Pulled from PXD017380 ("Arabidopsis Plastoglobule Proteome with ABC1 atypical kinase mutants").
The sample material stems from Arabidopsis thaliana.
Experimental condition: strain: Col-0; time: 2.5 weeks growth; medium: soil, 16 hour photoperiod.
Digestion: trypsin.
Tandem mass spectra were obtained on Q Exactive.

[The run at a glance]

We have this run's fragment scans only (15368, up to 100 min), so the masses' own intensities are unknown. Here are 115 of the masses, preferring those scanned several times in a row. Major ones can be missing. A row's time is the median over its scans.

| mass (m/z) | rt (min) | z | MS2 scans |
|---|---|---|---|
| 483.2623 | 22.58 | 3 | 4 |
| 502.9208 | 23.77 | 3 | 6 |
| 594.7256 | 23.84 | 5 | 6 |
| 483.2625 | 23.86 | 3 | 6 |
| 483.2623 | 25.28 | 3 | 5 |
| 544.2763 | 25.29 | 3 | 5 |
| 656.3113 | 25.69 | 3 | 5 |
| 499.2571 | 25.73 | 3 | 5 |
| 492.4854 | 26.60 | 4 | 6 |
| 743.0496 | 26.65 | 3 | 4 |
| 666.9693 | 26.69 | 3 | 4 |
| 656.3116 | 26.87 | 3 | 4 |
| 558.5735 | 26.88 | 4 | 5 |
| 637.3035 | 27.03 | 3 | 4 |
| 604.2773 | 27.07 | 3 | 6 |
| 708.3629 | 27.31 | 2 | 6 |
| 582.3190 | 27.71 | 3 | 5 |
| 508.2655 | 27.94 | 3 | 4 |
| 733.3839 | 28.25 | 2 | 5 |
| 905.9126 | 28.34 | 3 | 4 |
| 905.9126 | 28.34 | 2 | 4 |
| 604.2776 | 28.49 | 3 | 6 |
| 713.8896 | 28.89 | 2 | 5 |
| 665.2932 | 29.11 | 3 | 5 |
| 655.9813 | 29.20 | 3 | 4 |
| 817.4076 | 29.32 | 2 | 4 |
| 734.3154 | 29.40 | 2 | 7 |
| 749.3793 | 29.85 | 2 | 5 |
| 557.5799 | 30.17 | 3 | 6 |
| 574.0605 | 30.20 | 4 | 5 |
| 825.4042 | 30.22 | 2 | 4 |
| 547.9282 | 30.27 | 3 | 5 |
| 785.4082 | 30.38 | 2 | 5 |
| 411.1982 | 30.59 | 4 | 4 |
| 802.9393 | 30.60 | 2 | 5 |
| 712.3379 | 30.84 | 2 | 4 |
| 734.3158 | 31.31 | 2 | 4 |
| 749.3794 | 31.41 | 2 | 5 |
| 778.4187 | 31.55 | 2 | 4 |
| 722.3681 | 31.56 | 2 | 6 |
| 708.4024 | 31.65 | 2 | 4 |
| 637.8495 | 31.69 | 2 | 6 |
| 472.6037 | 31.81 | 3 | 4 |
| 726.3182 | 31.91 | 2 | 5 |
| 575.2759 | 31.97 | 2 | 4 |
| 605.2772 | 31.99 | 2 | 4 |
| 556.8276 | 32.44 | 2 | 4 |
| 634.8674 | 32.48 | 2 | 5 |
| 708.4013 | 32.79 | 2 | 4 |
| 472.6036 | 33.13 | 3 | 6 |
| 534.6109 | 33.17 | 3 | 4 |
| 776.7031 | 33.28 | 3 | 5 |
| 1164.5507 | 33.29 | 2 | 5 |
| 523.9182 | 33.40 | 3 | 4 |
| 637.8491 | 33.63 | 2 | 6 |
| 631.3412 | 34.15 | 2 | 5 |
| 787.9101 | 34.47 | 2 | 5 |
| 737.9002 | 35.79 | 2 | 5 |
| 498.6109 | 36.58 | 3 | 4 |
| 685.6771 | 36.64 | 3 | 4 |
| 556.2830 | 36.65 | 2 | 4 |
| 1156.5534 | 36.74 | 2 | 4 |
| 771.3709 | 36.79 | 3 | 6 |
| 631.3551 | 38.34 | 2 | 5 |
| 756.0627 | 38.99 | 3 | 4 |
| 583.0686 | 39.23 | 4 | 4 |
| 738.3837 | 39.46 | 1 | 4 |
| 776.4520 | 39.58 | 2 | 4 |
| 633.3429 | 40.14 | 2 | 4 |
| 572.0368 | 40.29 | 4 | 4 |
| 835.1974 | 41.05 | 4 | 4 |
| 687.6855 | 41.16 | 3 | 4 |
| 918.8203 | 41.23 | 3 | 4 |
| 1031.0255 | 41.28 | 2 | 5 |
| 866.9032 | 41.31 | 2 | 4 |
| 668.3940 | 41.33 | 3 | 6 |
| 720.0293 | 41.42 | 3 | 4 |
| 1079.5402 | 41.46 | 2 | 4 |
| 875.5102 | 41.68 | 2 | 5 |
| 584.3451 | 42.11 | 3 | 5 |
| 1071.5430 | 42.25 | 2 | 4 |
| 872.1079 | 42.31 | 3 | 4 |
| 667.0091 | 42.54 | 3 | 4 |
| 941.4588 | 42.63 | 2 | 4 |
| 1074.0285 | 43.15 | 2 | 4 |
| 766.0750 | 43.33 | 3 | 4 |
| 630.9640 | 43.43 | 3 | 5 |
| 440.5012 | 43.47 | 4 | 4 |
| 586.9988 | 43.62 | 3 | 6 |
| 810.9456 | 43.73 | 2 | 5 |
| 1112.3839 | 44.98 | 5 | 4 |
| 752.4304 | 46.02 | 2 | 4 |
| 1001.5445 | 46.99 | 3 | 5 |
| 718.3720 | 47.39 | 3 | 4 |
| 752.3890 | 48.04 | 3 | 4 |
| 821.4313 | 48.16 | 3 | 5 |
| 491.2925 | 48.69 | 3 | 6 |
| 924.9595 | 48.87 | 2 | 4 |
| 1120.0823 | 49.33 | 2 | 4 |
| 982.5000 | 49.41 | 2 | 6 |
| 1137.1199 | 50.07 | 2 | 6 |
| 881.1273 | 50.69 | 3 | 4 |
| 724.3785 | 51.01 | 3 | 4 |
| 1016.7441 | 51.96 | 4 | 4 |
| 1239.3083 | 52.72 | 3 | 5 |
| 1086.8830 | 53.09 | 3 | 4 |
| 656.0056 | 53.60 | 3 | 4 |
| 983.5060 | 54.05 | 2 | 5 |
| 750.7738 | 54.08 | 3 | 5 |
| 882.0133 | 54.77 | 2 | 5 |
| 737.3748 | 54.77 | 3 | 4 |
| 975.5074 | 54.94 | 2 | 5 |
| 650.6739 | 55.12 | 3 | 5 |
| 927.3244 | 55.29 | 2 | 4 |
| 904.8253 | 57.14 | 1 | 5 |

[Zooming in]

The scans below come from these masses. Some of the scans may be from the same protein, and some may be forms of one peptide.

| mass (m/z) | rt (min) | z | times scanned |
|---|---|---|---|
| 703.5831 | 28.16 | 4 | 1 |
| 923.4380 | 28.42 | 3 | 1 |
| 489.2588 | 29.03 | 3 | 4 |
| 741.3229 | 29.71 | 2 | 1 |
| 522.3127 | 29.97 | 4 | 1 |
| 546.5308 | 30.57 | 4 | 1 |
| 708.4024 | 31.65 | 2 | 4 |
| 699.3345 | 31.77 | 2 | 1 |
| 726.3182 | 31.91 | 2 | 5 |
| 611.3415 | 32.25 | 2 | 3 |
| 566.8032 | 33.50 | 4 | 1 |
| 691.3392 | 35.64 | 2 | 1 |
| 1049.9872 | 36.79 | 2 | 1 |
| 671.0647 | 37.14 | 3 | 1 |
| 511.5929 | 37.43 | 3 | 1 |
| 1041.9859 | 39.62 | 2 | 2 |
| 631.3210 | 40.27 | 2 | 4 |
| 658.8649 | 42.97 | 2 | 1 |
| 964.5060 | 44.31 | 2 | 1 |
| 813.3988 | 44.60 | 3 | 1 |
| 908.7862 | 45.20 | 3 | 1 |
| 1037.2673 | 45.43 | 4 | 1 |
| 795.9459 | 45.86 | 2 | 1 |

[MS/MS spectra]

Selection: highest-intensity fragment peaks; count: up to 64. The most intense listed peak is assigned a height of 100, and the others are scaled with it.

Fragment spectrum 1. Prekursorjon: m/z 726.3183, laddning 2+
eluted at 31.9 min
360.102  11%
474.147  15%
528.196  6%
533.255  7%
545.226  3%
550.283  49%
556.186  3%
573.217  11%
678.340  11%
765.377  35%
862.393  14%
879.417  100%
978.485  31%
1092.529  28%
Explained peaks: b3 360.102 | b4 474.147 | y4-NH3 533.255 | a5 545.226 | y4 550.283 | b5-NH3 556.186 | b5 573.217 | y5 678.340 | y6 765.377 | y7-NH3 862.393 | y7 879.417 | y8 978.485 | y9 1092.529
Putative peptide: DDENVNSQPFMR (confidence 99%)
Source protein: Ribulose bisphosphate carboxylase large chain (rbcL, O03042) (or a close relative)

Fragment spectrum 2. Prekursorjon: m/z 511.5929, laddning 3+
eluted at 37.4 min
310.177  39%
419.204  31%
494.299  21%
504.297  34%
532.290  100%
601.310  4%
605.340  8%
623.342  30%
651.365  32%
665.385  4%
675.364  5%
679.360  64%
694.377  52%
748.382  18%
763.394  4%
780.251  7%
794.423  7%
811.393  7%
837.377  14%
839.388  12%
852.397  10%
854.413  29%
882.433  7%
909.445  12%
Explained peaks: y2 310.177 | b3 419.204 | y4 494.299 | a4 504.297 | b4 532.290 | y5 623.342 | a5 651.365 | b5 679.360 | y6 694.377 | a6 811.393 | y7-NH3 837.377 | b6 839.388 | y7 854.413
Putative peptide: DRFLFC[+57.0215]AEAIYK (confidence 99%)
Source protein: Ribulose bisphosphate carboxylase large chain (rbcL, O03042)

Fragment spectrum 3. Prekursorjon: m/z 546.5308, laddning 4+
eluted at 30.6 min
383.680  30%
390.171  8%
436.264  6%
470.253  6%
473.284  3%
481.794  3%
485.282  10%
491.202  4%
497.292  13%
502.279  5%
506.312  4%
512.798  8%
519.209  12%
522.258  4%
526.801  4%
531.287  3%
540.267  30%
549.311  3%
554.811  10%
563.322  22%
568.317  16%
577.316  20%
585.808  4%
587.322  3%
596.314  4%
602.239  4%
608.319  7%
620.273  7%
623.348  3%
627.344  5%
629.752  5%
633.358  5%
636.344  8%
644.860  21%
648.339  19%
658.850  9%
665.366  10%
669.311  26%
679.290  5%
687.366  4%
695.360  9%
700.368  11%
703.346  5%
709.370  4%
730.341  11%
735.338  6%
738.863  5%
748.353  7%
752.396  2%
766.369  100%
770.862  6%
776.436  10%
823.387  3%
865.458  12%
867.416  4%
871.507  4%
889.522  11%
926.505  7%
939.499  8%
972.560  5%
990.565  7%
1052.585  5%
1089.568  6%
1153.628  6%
Explained peaks: y6++ 383.680 | b8-H2O++ 436.264 | int. PEYE 519.209 | y4-H2O 522.258 | y4 540.267 | b10-H2O++ 568.317 | b10++ 577.316 | b6 648.339 | b11++ 658.850 | y5 669.311 | b12-H2O++ 700.368 | b12++ 709.370 | y6-H2O 748.353 | y6 766.369 | b7 776.436 | y7 867.416 | b8-H2O 871.507 | b8 889.522 | b9-H2O 972.560 | b9 990.565 | b10 1153.628
Putative peptide: AGVKEYKLTYYTPEYETK (confidence 99%)
Source protein: Ribulose bisphosphate carboxylase large chain (rbcL, O03042)

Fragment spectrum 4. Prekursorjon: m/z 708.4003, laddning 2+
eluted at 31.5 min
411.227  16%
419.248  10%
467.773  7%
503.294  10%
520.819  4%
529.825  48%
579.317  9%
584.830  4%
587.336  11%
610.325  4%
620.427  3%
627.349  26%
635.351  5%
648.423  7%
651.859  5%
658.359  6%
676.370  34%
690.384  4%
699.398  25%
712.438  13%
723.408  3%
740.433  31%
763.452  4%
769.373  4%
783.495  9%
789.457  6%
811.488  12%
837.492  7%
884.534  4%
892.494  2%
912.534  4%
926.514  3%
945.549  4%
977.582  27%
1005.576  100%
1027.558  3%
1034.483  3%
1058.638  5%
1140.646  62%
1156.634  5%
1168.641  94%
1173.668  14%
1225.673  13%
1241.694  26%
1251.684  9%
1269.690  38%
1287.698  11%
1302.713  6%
Explained peaks: y3 411.227 | b7++ 419.248 | b8++ 467.773 | b9++ 503.294 | y9-H2O++ 520.819 | y9++ 529.825 | y5 579.317 | b10++ 584.830 | y10++ 587.336 | b5-NH3 610.325 | b5 627.349 | b11++ 635.351 | y11++ 651.859 | y6-H2O 658.359 | y6 676.370 | precursor-H2O++ 699.398 | a6 712.438 | b6-NH3 723.408 | b6 740.433 | y7 789.457 | b7 837.492 | y8 945.549 | a9 977.582 | b9 1005.576 | y9 1058.638 | a10 1140.646 | y10-NH3 1156.634 | b10 1168.641 | y10 1173.668 | a11 1241.694 | b11-H2O 1251.684 | b11 1269.690 | y11 1302.713
Putative peptide: LEDLRIPPAYTK (confidence 99%)
Source protein: Ribulose bisphosphate carboxylase large chain (rbcL, O03042)

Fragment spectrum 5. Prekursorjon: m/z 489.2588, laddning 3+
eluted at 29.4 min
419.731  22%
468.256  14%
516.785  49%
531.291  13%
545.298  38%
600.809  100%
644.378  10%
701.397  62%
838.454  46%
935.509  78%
Explained peaks: y7++ 419.731 | y8++ 468.256 | y9++ 516.785 | y4 531.291 | y10++ 545.298 | y11-NH3++ 600.809 | y5 644.378 | y6 701.397 | y7 838.454 | y8 935.509
Putative peptide: TFQGPPHGIQVER (confidence 99%)
Source protein: Ribulose bisphosphate carboxylase large chain (rbcL, O03042)

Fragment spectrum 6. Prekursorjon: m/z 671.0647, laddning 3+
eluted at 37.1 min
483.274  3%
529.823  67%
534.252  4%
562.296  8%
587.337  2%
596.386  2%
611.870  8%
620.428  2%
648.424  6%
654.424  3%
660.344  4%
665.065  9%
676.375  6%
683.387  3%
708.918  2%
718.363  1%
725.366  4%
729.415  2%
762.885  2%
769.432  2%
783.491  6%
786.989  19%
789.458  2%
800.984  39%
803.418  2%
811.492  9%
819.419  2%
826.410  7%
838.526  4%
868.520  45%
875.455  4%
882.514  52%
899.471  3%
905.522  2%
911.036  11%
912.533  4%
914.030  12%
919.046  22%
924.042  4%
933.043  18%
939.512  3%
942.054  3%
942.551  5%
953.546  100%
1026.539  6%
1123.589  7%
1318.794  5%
Relative to scan 4, this peptide measures about 595.39 Da heavier. The peaks in common include that scan's y6, y7, y9++ and y10++. Moved by the same mass, divided by the ion's charge: scan 4's b9++ to 800.984 (b15++ here), b10++ to 882.514 (b16++ here), b11++ to 933.043 (b17++ here).
Explained peaks: y9++ 529.823 | y5-NH3 562.296 | y10++ 587.337 | b6 596.386 | b11++ 611.870 | precursor-H2O+++ 665.065 | y6 676.375 | y7 789.458 | b15++ 800.984 | b8 838.526 | b16++ 882.514 | y16-NH3++ 905.522 | y16++ 914.030 | b17-H2O++ 924.042 | b17++ 933.043 | b9 953.546 | b12-NH3 1318.794
Putative peptide: ALAALRLEDLRIPPAYTK (confidence 99%)
Source protein: Ribulose bisphosphate carboxylase large chain (rbcL, O03042)

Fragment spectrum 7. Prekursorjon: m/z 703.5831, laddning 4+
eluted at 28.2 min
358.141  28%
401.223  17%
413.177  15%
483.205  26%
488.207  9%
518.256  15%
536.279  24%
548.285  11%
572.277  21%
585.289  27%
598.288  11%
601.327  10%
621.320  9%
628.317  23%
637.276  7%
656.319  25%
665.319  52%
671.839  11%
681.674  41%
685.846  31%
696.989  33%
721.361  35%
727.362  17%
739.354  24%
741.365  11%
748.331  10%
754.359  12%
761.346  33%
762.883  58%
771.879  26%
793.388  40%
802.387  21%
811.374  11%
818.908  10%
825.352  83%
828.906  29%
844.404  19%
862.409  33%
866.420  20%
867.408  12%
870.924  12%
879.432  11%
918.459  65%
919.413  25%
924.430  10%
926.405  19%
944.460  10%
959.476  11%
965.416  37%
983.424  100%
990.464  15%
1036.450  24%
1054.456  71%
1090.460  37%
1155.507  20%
Explained peaks: y6++ 413.177 | y8-H2O++ 483.205 | y4 536.279 | b11++ 598.288 | y5 665.319 | b13-H2O++ 727.362 | b14++ 793.388 | y6 825.352 | b15++ 828.906 | b16-NH3++ 870.924 | b16++ 879.432 | y7 926.405 | y8-H2O 965.416 | y8 983.424 | y9-CH4SO 990.464 | y9-H2O 1036.450 | y9 1054.456 | y10 1155.507
Putative peptide: SQAETGEIK[+57.0215]GHYLNATAGTC[+57.0215]EEM[+15.9949]IK (confidence 15%); alternatively SQAETGEIKGH[+57.0215]YLNATAGTC[+57.0215]EEM[+15.9949]IK (confidence 10%); alternatively SQAETGEIKGH[+57.0215]YLNATAGTC[+57.0215]EEM[+15.9949]LK (confidence 10%)
Source protein: Ribulose bisphosphate carboxylase large chain (rbcL, O03042), if the peptide is right

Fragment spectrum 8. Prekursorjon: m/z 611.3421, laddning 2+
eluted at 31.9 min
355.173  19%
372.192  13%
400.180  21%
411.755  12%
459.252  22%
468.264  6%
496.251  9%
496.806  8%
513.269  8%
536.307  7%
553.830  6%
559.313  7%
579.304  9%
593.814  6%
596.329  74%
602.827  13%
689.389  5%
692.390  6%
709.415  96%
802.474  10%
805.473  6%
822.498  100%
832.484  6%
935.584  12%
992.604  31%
Explained peaks: y4 468.264 | b5 513.269 | y5-NH3 579.304 | y5 596.329 | precursor-NH3++ 602.827 | y6-NH3 692.390 | y6 709.415
Putative peptide: ALNDVLQVHGR (confidence 90%)
Source protein: Uncharacterized protein (AXX17_At5g30670, A0A178UF91)

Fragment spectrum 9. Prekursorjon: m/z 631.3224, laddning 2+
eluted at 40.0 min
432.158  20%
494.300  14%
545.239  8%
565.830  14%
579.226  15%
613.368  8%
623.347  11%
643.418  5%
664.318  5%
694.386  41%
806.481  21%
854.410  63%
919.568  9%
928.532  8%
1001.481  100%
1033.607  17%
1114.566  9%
Relative to scan 2, this peptide measures about 271.13 Da lighter. Recurring here: scan 2's y4, y5, y6 and y7.
Explained peaks: int. C[+57.0215]AEA 432.158 | y4 494.300 | y5 623.347 | y6 694.386 | y7 854.410 | y8 1001.481 | y9 1114.566
Putative peptide: FLFC[+57.0215]AEAIYK (confidence 99%)
Source protein: Ribulose bisphosphate carboxylase large chain (rbcL, O03042)

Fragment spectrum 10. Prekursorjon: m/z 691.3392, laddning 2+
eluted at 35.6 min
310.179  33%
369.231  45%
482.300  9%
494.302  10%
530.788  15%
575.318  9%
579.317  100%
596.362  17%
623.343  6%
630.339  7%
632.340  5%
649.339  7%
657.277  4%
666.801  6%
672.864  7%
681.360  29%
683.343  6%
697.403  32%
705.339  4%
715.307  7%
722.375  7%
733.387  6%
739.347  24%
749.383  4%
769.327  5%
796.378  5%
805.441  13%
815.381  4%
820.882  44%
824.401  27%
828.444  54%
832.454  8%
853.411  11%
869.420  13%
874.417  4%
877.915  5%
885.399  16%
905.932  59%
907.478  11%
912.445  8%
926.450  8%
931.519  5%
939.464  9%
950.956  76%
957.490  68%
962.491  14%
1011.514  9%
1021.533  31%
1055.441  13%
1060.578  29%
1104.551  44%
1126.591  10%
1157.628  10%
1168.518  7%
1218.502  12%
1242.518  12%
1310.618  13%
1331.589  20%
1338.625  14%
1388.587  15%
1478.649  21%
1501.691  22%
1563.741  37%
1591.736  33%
Explained peaks: y3 369.231 | y4 482.300 | y5-NH3 579.317 | y5 596.362 | y6 697.403 | y7 828.444 | y8-H2O 939.464 | y8 957.490 | y9 1104.551
Putative peptide: GGYFEMTNLPPR (confidence 60%); alternatively GGYFEMTNIPPR (confidence 30%)
Source protein: Glutamate--glyoxylate aminotransferase 1 (GGAT1, Q9LR30) (or a close relative)

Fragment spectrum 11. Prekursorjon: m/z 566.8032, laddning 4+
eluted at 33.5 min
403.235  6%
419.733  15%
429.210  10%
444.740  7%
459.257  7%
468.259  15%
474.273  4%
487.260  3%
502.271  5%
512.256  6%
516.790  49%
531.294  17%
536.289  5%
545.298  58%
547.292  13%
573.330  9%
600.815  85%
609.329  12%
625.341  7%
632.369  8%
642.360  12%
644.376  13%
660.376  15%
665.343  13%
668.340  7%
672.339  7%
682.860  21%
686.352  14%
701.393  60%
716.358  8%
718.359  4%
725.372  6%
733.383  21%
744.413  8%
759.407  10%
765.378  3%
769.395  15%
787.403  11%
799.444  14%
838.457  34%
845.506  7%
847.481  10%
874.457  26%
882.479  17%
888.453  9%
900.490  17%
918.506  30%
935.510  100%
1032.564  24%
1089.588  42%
Explained peaks: y3 403.235 | y7++ 419.733 | y8-H2O++ 459.257 | y8++ 468.259 | y9++ 516.790 | y4 531.294 | y10-H2O++ 536.289 | y10++ 545.298 | y11-NH3++ 600.815 | y11++ 609.329 | y5 644.376 | b12++ 665.343 | y12++ 682.860 | y6 701.393 | y13++ 733.383 | b7 799.444 | y7 838.457 | b8-H2O 882.479 | b8 900.490 | y8 935.510 | y9 1032.564 | y10 1089.588
Putative peptide: [+27.9949]-IPPAYTKTFQGPPHGIQVER (confidence 45%); alternatively IPPAYTK[+27.9949]TFQGPPHGIQVER (confidence 20%); alternatively IPPAYT[+27.9949]KTFQGPPHGIQVER (confidence 15%)
Source protein: Ribulose bisphosphate carboxylase large chain (rbcL, O03042), if the peptide is right

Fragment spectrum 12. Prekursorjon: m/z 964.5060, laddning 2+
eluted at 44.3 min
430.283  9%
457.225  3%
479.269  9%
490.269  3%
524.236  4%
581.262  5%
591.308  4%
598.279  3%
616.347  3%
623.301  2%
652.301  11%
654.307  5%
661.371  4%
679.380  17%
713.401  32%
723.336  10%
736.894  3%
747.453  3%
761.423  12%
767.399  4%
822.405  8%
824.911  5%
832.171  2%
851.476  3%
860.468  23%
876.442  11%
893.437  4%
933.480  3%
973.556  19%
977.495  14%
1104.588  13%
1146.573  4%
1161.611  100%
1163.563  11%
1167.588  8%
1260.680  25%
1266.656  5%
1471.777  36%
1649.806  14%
Explained peaks: y4 430.283 | b4 457.225 | y6 616.347 | y7 713.401 | b7 767.399 | y8 860.468 | y9 973.556 | y10 1104.588 | y11 1161.611 | y12 1260.680 | y14 1471.777
Putative peptide: LLDDPNVGMLFPADAIAR (confidence 65%); alternatively LLDDPNVGMIFPADAIAR (confidence 30%)
Source protein: Glutamate--glyoxylate aminotransferase 1 (GGAT1, Q9LR30) (or a close relative)

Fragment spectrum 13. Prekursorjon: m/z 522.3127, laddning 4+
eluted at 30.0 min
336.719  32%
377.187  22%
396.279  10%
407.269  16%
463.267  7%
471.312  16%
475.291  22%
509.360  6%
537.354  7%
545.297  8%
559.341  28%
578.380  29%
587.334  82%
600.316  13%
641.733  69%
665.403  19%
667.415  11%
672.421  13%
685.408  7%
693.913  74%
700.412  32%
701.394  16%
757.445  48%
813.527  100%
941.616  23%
Explained peaks: b3 377.187 | y8++ 407.269 | y9++ 471.312 | y5 475.291 | a5 559.341 | y11++ 578.380 | b5 587.334 | y18+++ 641.733 | y12++ 665.403 | a6 672.421 | y13-NH3++ 685.408 | y13++ 693.913 | b6 700.412 | b7 757.445 | y8 813.527 | y9 941.616
Putative peptide: YGRPLLGC[+71.0371]TIKPKLGLSAK (confidence 90%)
Source protein: Ribulose bisphosphate carboxylase large chain (rbcL, O03042)

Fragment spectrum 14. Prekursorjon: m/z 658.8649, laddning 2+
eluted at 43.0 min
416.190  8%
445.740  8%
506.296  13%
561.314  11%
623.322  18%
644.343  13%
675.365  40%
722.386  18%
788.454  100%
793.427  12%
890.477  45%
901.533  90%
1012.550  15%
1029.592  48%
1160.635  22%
Explained peaks: y5 675.365 | y6 788.454 | y7 901.533 | y8 1029.592 | y9 1160.635
Putative peptide: GVMQILNC[+57.0215]VIR[+14.0157] (confidence 85%)
Source protein: Glutamate--glyoxylate aminotransferase 1 (GGAT1, Q9LR30) (or a close relative)

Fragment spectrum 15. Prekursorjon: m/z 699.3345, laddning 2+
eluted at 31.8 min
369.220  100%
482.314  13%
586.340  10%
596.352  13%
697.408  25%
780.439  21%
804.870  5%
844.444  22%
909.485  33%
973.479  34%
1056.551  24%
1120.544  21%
Explained peaks: y3 369.220 | y4 482.314 | y5 596.352 | y6 697.408 | y7-CH4SO 780.439 | y7 844.444 | y8-CH4SO 909.485 | y8 973.479 | y9-CH4SO 1056.551 | y9 1120.544
Putative peptide: GGYFEM[+15.9949]TNLPPR (confidence 65%); alternatively GGYFEM[+15.9949]TNIPPR (confidence 35%)
Source protein: Glutamate--glyoxylate aminotransferase 1 (GGAT1, Q9LR30) (or a close relative)

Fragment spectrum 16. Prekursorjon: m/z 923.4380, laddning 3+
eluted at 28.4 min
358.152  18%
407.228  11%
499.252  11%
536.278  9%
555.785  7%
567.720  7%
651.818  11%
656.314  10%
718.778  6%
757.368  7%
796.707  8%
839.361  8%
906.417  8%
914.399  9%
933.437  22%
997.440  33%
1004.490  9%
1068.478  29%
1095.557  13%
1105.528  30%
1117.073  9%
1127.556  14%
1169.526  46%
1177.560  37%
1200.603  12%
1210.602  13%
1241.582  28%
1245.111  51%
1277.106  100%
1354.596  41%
Explained peaks: int. GHY 358.152 | y3 407.228 | y4 536.278 | y6 839.361 | b18-NH3++ 906.417 | y8-CH4SO 933.437 | y8 997.440 | y9 1068.478 | y10-CH4SO 1105.528 | y10 1169.526 | y22++ 1241.582 | y23-CH4SO++ 1245.111 | y23++ 1277.106 | y12 1354.596
Putative peptide: SQAETGEIKGHYLNATAGTC[+57.0215]E[+14.0157]EM[+15.9949]IK (confidence 15%); alternatively SQAETGEIKGHYLNATAGTC[+57.0215]E[+14.0157]EM[+15.9949]LK (confidence 15%); alternatively SQAETGEIKGHYLNATAGTC[+57.0215]EE[+14.0157]M[+15.9949]IK (confidence 5%)
Source protein: Ribulose bisphosphate carboxylase large chain (rbcL, O03042), if the peptide is right

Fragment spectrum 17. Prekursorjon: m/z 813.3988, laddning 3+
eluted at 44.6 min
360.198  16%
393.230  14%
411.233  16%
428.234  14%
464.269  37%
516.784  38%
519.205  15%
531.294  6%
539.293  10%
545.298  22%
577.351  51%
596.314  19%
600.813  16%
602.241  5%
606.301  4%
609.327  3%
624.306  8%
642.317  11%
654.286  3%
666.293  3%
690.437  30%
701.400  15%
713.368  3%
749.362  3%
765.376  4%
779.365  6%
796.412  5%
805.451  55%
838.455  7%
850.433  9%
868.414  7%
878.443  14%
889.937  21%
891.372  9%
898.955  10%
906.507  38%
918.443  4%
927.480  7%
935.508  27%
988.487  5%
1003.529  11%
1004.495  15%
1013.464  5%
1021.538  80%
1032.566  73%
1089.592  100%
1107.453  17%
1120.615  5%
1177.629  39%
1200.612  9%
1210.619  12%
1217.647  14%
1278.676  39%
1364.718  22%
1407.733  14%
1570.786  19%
Explained peaks: b3-H2O 360.198 | y3 393.230 | y4 464.269 | y5 577.351 | b5-H2O 624.306 | b5 642.317 | y6 690.437 | y7 805.451 | y14++ 850.433 | b7 868.414 | y15-H2O++ 889.937 | y15++ 898.955 | y8 906.507 | y9-H2O 1003.529 | y9-NH3 1004.495 | b8-H2O 1013.464 | y9 1021.538 | y10 1177.629 | y11 1278.676 | y12 1407.733 | y13 1570.786
Putative peptide: LTYYTPEYETK[+27.9949]DTDILAAFR (confidence 90%)
Source protein: Ribulose bisphosphate carboxylase large chain (rbcL, O03042)

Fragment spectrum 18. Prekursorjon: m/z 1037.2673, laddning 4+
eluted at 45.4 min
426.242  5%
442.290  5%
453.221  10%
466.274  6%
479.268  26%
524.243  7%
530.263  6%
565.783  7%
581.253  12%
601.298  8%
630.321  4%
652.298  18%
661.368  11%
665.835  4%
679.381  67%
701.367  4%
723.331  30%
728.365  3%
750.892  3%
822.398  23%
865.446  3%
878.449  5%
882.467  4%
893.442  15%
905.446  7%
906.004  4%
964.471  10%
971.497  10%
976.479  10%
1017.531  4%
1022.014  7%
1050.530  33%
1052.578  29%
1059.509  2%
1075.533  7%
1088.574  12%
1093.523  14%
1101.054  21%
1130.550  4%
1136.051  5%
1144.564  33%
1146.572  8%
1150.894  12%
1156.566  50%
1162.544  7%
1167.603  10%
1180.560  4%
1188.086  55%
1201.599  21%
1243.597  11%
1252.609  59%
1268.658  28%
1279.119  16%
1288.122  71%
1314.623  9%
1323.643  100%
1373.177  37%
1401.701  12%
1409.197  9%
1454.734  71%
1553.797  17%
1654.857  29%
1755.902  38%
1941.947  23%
Explained peaks: b4 426.242 | y3 466.274 | b7-H2O 661.368 | b7 679.381 | y7-NH3 865.446 | y15++ 878.449 | y7 882.467 | y16++ 971.497 | y17++ 1022.014 | y18++ 1050.530 | y9 1052.578 | y19++ 1101.054 | y20-NH3++ 1136.051 | y20++ 1144.564 | y33+++ 1156.566 | y10 1167.603 | y21++ 1188.086 | y22-H2O++ 1243.597 | y22++ 1252.609 | y11 1268.658 | y23-H2O++ 1279.119 | y23++ 1288.122 | y24-H2O++ 1314.623 | y24++ 1323.643 | y25++ 1373.177 | b15 1401.701 | y12 1454.734 | y13 1553.797 | y14 1654.857 | y15 1755.902 | y16 1941.947
Putative peptide: VTPQPGVPPEEAGAAVAAESSTGTWTTVWTDGLTSLDRYK (confidence 99%)
Source protein: Ribulose bisphosphate carboxylase large chain (rbcL, O03042)

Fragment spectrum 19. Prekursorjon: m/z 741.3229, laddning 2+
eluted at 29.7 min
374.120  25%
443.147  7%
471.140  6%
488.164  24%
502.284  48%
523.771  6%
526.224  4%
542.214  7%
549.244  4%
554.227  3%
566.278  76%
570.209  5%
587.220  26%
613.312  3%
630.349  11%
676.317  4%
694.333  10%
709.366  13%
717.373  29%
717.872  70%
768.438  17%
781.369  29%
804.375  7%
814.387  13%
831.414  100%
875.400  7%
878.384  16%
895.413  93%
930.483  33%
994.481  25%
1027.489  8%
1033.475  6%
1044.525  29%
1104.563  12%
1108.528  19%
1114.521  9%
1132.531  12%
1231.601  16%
Explained peaks: none
Putative peptide: no reliable match

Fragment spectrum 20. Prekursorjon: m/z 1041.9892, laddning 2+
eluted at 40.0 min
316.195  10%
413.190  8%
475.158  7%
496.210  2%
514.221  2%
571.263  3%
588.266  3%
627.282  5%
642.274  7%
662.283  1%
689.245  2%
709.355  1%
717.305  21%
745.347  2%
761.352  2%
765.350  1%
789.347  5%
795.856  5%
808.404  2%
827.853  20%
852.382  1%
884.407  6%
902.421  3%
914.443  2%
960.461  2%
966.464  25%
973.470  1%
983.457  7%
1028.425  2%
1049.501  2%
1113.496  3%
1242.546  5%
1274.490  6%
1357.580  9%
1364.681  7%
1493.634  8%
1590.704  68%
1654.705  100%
Explained peaks: y5 627.282 | int. PAEDEM[+15.9949] 689.245 | y14-CH4SO++ 795.856 | y14++ 827.853 | y7-NH3 852.382 | y15++ 884.407 | y8 966.464 | y9-CH4SO 1049.501 | y9 1113.496 | y10 1242.546 | y11 1357.580 | y14-CH4SO 1590.704 | y14 1654.705
Putative peptide: TTILPAEDEM[+15.9949]PEIMDSFK (confidence 90%)
Source protein: Glutamate--glyoxylate aminotransferase 1 (GGAT1, Q9LR30)

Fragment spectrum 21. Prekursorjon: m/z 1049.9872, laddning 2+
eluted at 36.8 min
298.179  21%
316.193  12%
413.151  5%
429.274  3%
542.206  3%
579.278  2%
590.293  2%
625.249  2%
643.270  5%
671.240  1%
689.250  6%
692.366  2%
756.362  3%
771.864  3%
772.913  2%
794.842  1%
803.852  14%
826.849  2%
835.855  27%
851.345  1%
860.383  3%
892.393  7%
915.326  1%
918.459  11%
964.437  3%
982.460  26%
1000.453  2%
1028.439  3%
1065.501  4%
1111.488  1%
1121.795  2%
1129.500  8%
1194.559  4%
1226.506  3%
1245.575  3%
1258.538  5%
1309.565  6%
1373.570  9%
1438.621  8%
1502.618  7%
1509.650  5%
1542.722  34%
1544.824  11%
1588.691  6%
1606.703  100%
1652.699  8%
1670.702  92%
Relative to scan 20, this peptide measures about 16.00 Da heavier. Shifted by that mass: that scan's y5 to 643.270, y8 to 982.460, y9 to 1129.500, y10 to 1258.538, y11 to 1373.570.
Explained peaks: b3-H2O 298.179 | b3 316.193 | b4 429.274 | y5-CH4SO 579.278 | y5 643.270 | int. PAEDEM[+15.9949] 689.250 | y6-CH4SO 692.366 | y6 756.362 | y14-CH4SO++ 803.852 | y14-H2O++ 826.849 | y14++ 835.855 | y15++ 892.393 | y8-CH4SO 918.459 | y8-H2O 964.437 | y8 982.460 | y9-CH4SO 1065.501 | y9-H2O 1111.488 | y9 1129.500 | y10 1258.538 | y11-CH4SO 1309.565 | y11 1373.570 | y12-CH4SO 1438.621 | y12 1502.618 | y13-CH4SO 1509.650 | y14-CH4SO 1606.703 | y14-H2O 1652.699 | y14 1670.702
Putative peptide: TTILPAEDEM[+15.9949]PEIM[+15.9949]DSFK (confidence 99%)
Source protein: Glutamate--glyoxylate aminotransferase 1 (GGAT1, Q9LR30)

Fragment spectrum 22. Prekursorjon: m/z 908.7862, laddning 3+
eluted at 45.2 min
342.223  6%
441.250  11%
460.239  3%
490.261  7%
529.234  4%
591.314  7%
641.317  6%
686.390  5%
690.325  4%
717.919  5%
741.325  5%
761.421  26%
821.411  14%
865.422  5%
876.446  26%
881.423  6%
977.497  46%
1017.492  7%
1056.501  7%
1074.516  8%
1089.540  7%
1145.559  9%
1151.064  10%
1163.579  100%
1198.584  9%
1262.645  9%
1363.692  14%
Explained peaks: b6 441.250 | y4 490.261 | y5 591.314 | y6-H2O 686.390 | y7 761.421 | y8 876.446 | y9 977.497 | b13-H2O 1056.501 | b13 1074.516 | y10-H2O 1145.559 | y10 1163.579 | y11 1262.645 | y12 1363.692
Putative peptide: AGAAVAAESSTGTWTTVWTDGLTSLDR (confidence 90%)
Source protein: Ribulose bisphosphate carboxylase large chain (rbcL, O03042)

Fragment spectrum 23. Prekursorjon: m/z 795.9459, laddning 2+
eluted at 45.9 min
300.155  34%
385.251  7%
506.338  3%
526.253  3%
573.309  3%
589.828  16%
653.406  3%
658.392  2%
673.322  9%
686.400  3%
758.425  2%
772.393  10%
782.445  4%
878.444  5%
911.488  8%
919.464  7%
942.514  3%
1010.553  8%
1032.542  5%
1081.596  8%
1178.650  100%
Explained peaks: b3 300.155 | y4 506.338 | int. PAVEE 526.253 | y10++ 589.828 | y5 653.406 | int. PAVEEF 673.322 | y6 782.445 | y7 911.488 | y8 1010.553 | y9 1081.596 | y10 1178.650
Putative peptide: IGEIPAVEEFVFLK (confidence 99%)
Source protein: D-3-phosphoglycerate dehydrogenase 1, chloroplastic (PGDH1, O49485)

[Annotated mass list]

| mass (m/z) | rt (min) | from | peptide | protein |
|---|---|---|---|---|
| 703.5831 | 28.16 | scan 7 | SQAETGEIK[+57.0215]GHYLNATAGTC[+57.0215]EEM[+15.9949]IK (only a guess) | rbcL, if the peptide is right |
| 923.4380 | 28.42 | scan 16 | SQAETGEIKGHYLNATAGTC[+57.0215]E[+14.0157]EM[+15.9949]IK (only a guess) | rbcL, if the peptide is right |
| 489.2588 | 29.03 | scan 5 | TFQGPPHGIQVER | rbcL |
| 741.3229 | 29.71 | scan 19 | no label | - |
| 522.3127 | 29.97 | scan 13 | YGRPLLGC[+71.0371]TIKPKLGLSAK | rbcL |
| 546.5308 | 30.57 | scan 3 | AGVKEYKLTYYTPEYETK | rbcL |
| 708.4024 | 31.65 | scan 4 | LEDLRIPPAYTK | rbcL |
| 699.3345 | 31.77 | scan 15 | GGYFEM[+15.9949]TNLPPR (I or L uncertain) | GGAT1 (or a close relative) |
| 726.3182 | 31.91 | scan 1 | DDENVNSQPFMR | rbcL (or a close relative) |
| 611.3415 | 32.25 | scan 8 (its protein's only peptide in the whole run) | ALNDVLQVHGR | Uncharacterized protein (A0A178UF91) (rests on one peptide) |
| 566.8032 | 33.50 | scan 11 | [+27.9949]-IPPAYTKTFQGPPHGIQVER (only a guess) | rbcL, if the peptide is right |
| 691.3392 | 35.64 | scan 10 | GGYFEMTNLPPR (I or L uncertain) | GGAT1 (or a close relative) |
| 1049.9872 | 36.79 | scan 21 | TTILPAEDEM[+15.9949]PEIM[+15.9949]DSFK | GGAT1 |
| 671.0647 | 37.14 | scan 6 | ALAALRLEDLRIPPAYTK | rbcL |
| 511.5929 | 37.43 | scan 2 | DRFLFC[+57.0215]AEAIYK | rbcL |
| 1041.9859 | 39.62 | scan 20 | TTILPAEDEM[+15.9949]PEIMDSFK | GGAT1 |
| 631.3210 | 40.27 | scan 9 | FLFC[+57.0215]AEAIYK | rbcL |
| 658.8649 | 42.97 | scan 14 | GVMQILNC[+57.0215]VIR[+14.0157] | GGAT1 (or a close relative) |
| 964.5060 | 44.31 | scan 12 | LLDDPNVGMLFPADAIAR (I or L uncertain) | GGAT1 (or a close relative) |
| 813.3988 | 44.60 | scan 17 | LTYYTPEYETK[+27.9949]DTDILAAFR | rbcL |
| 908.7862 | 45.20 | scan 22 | AGAAVAAESSTGTWTTVWTDGLTSLDR | rbcL |
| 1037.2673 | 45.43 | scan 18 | VTPQPGVPPEEAGAAVAAESSTGTWTTVWTDGLTSLDRYK | rbcL |
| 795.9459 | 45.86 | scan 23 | IGEIPAVEEFVFLK | PGDH1 |

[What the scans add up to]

- Scans 1, 2, 3, 4, 5, 6, 9, 13, 17, 18 and 22: 11 peptides of Ribulose bisphosphate carboxylase large chain (rbcL, O03042). These scans cover residues 15-81, 129-159, 165-183, 202-213 and 216-227 of its 479 residues. 1 of the peptides could also come from a close relative. Scans 7, 11 and 16 may belong here too.
- Scans 10, 12, 14, 15, 20 and 21: 4 peptides of Glutamate--glyoxylate aminotransferase 1 (GGAT1, Q9LR30). These scans cover residues 71-88, 142-152, 301-312 and 445-462 of its 481 residues. 3 of the peptides could also come from a close relative.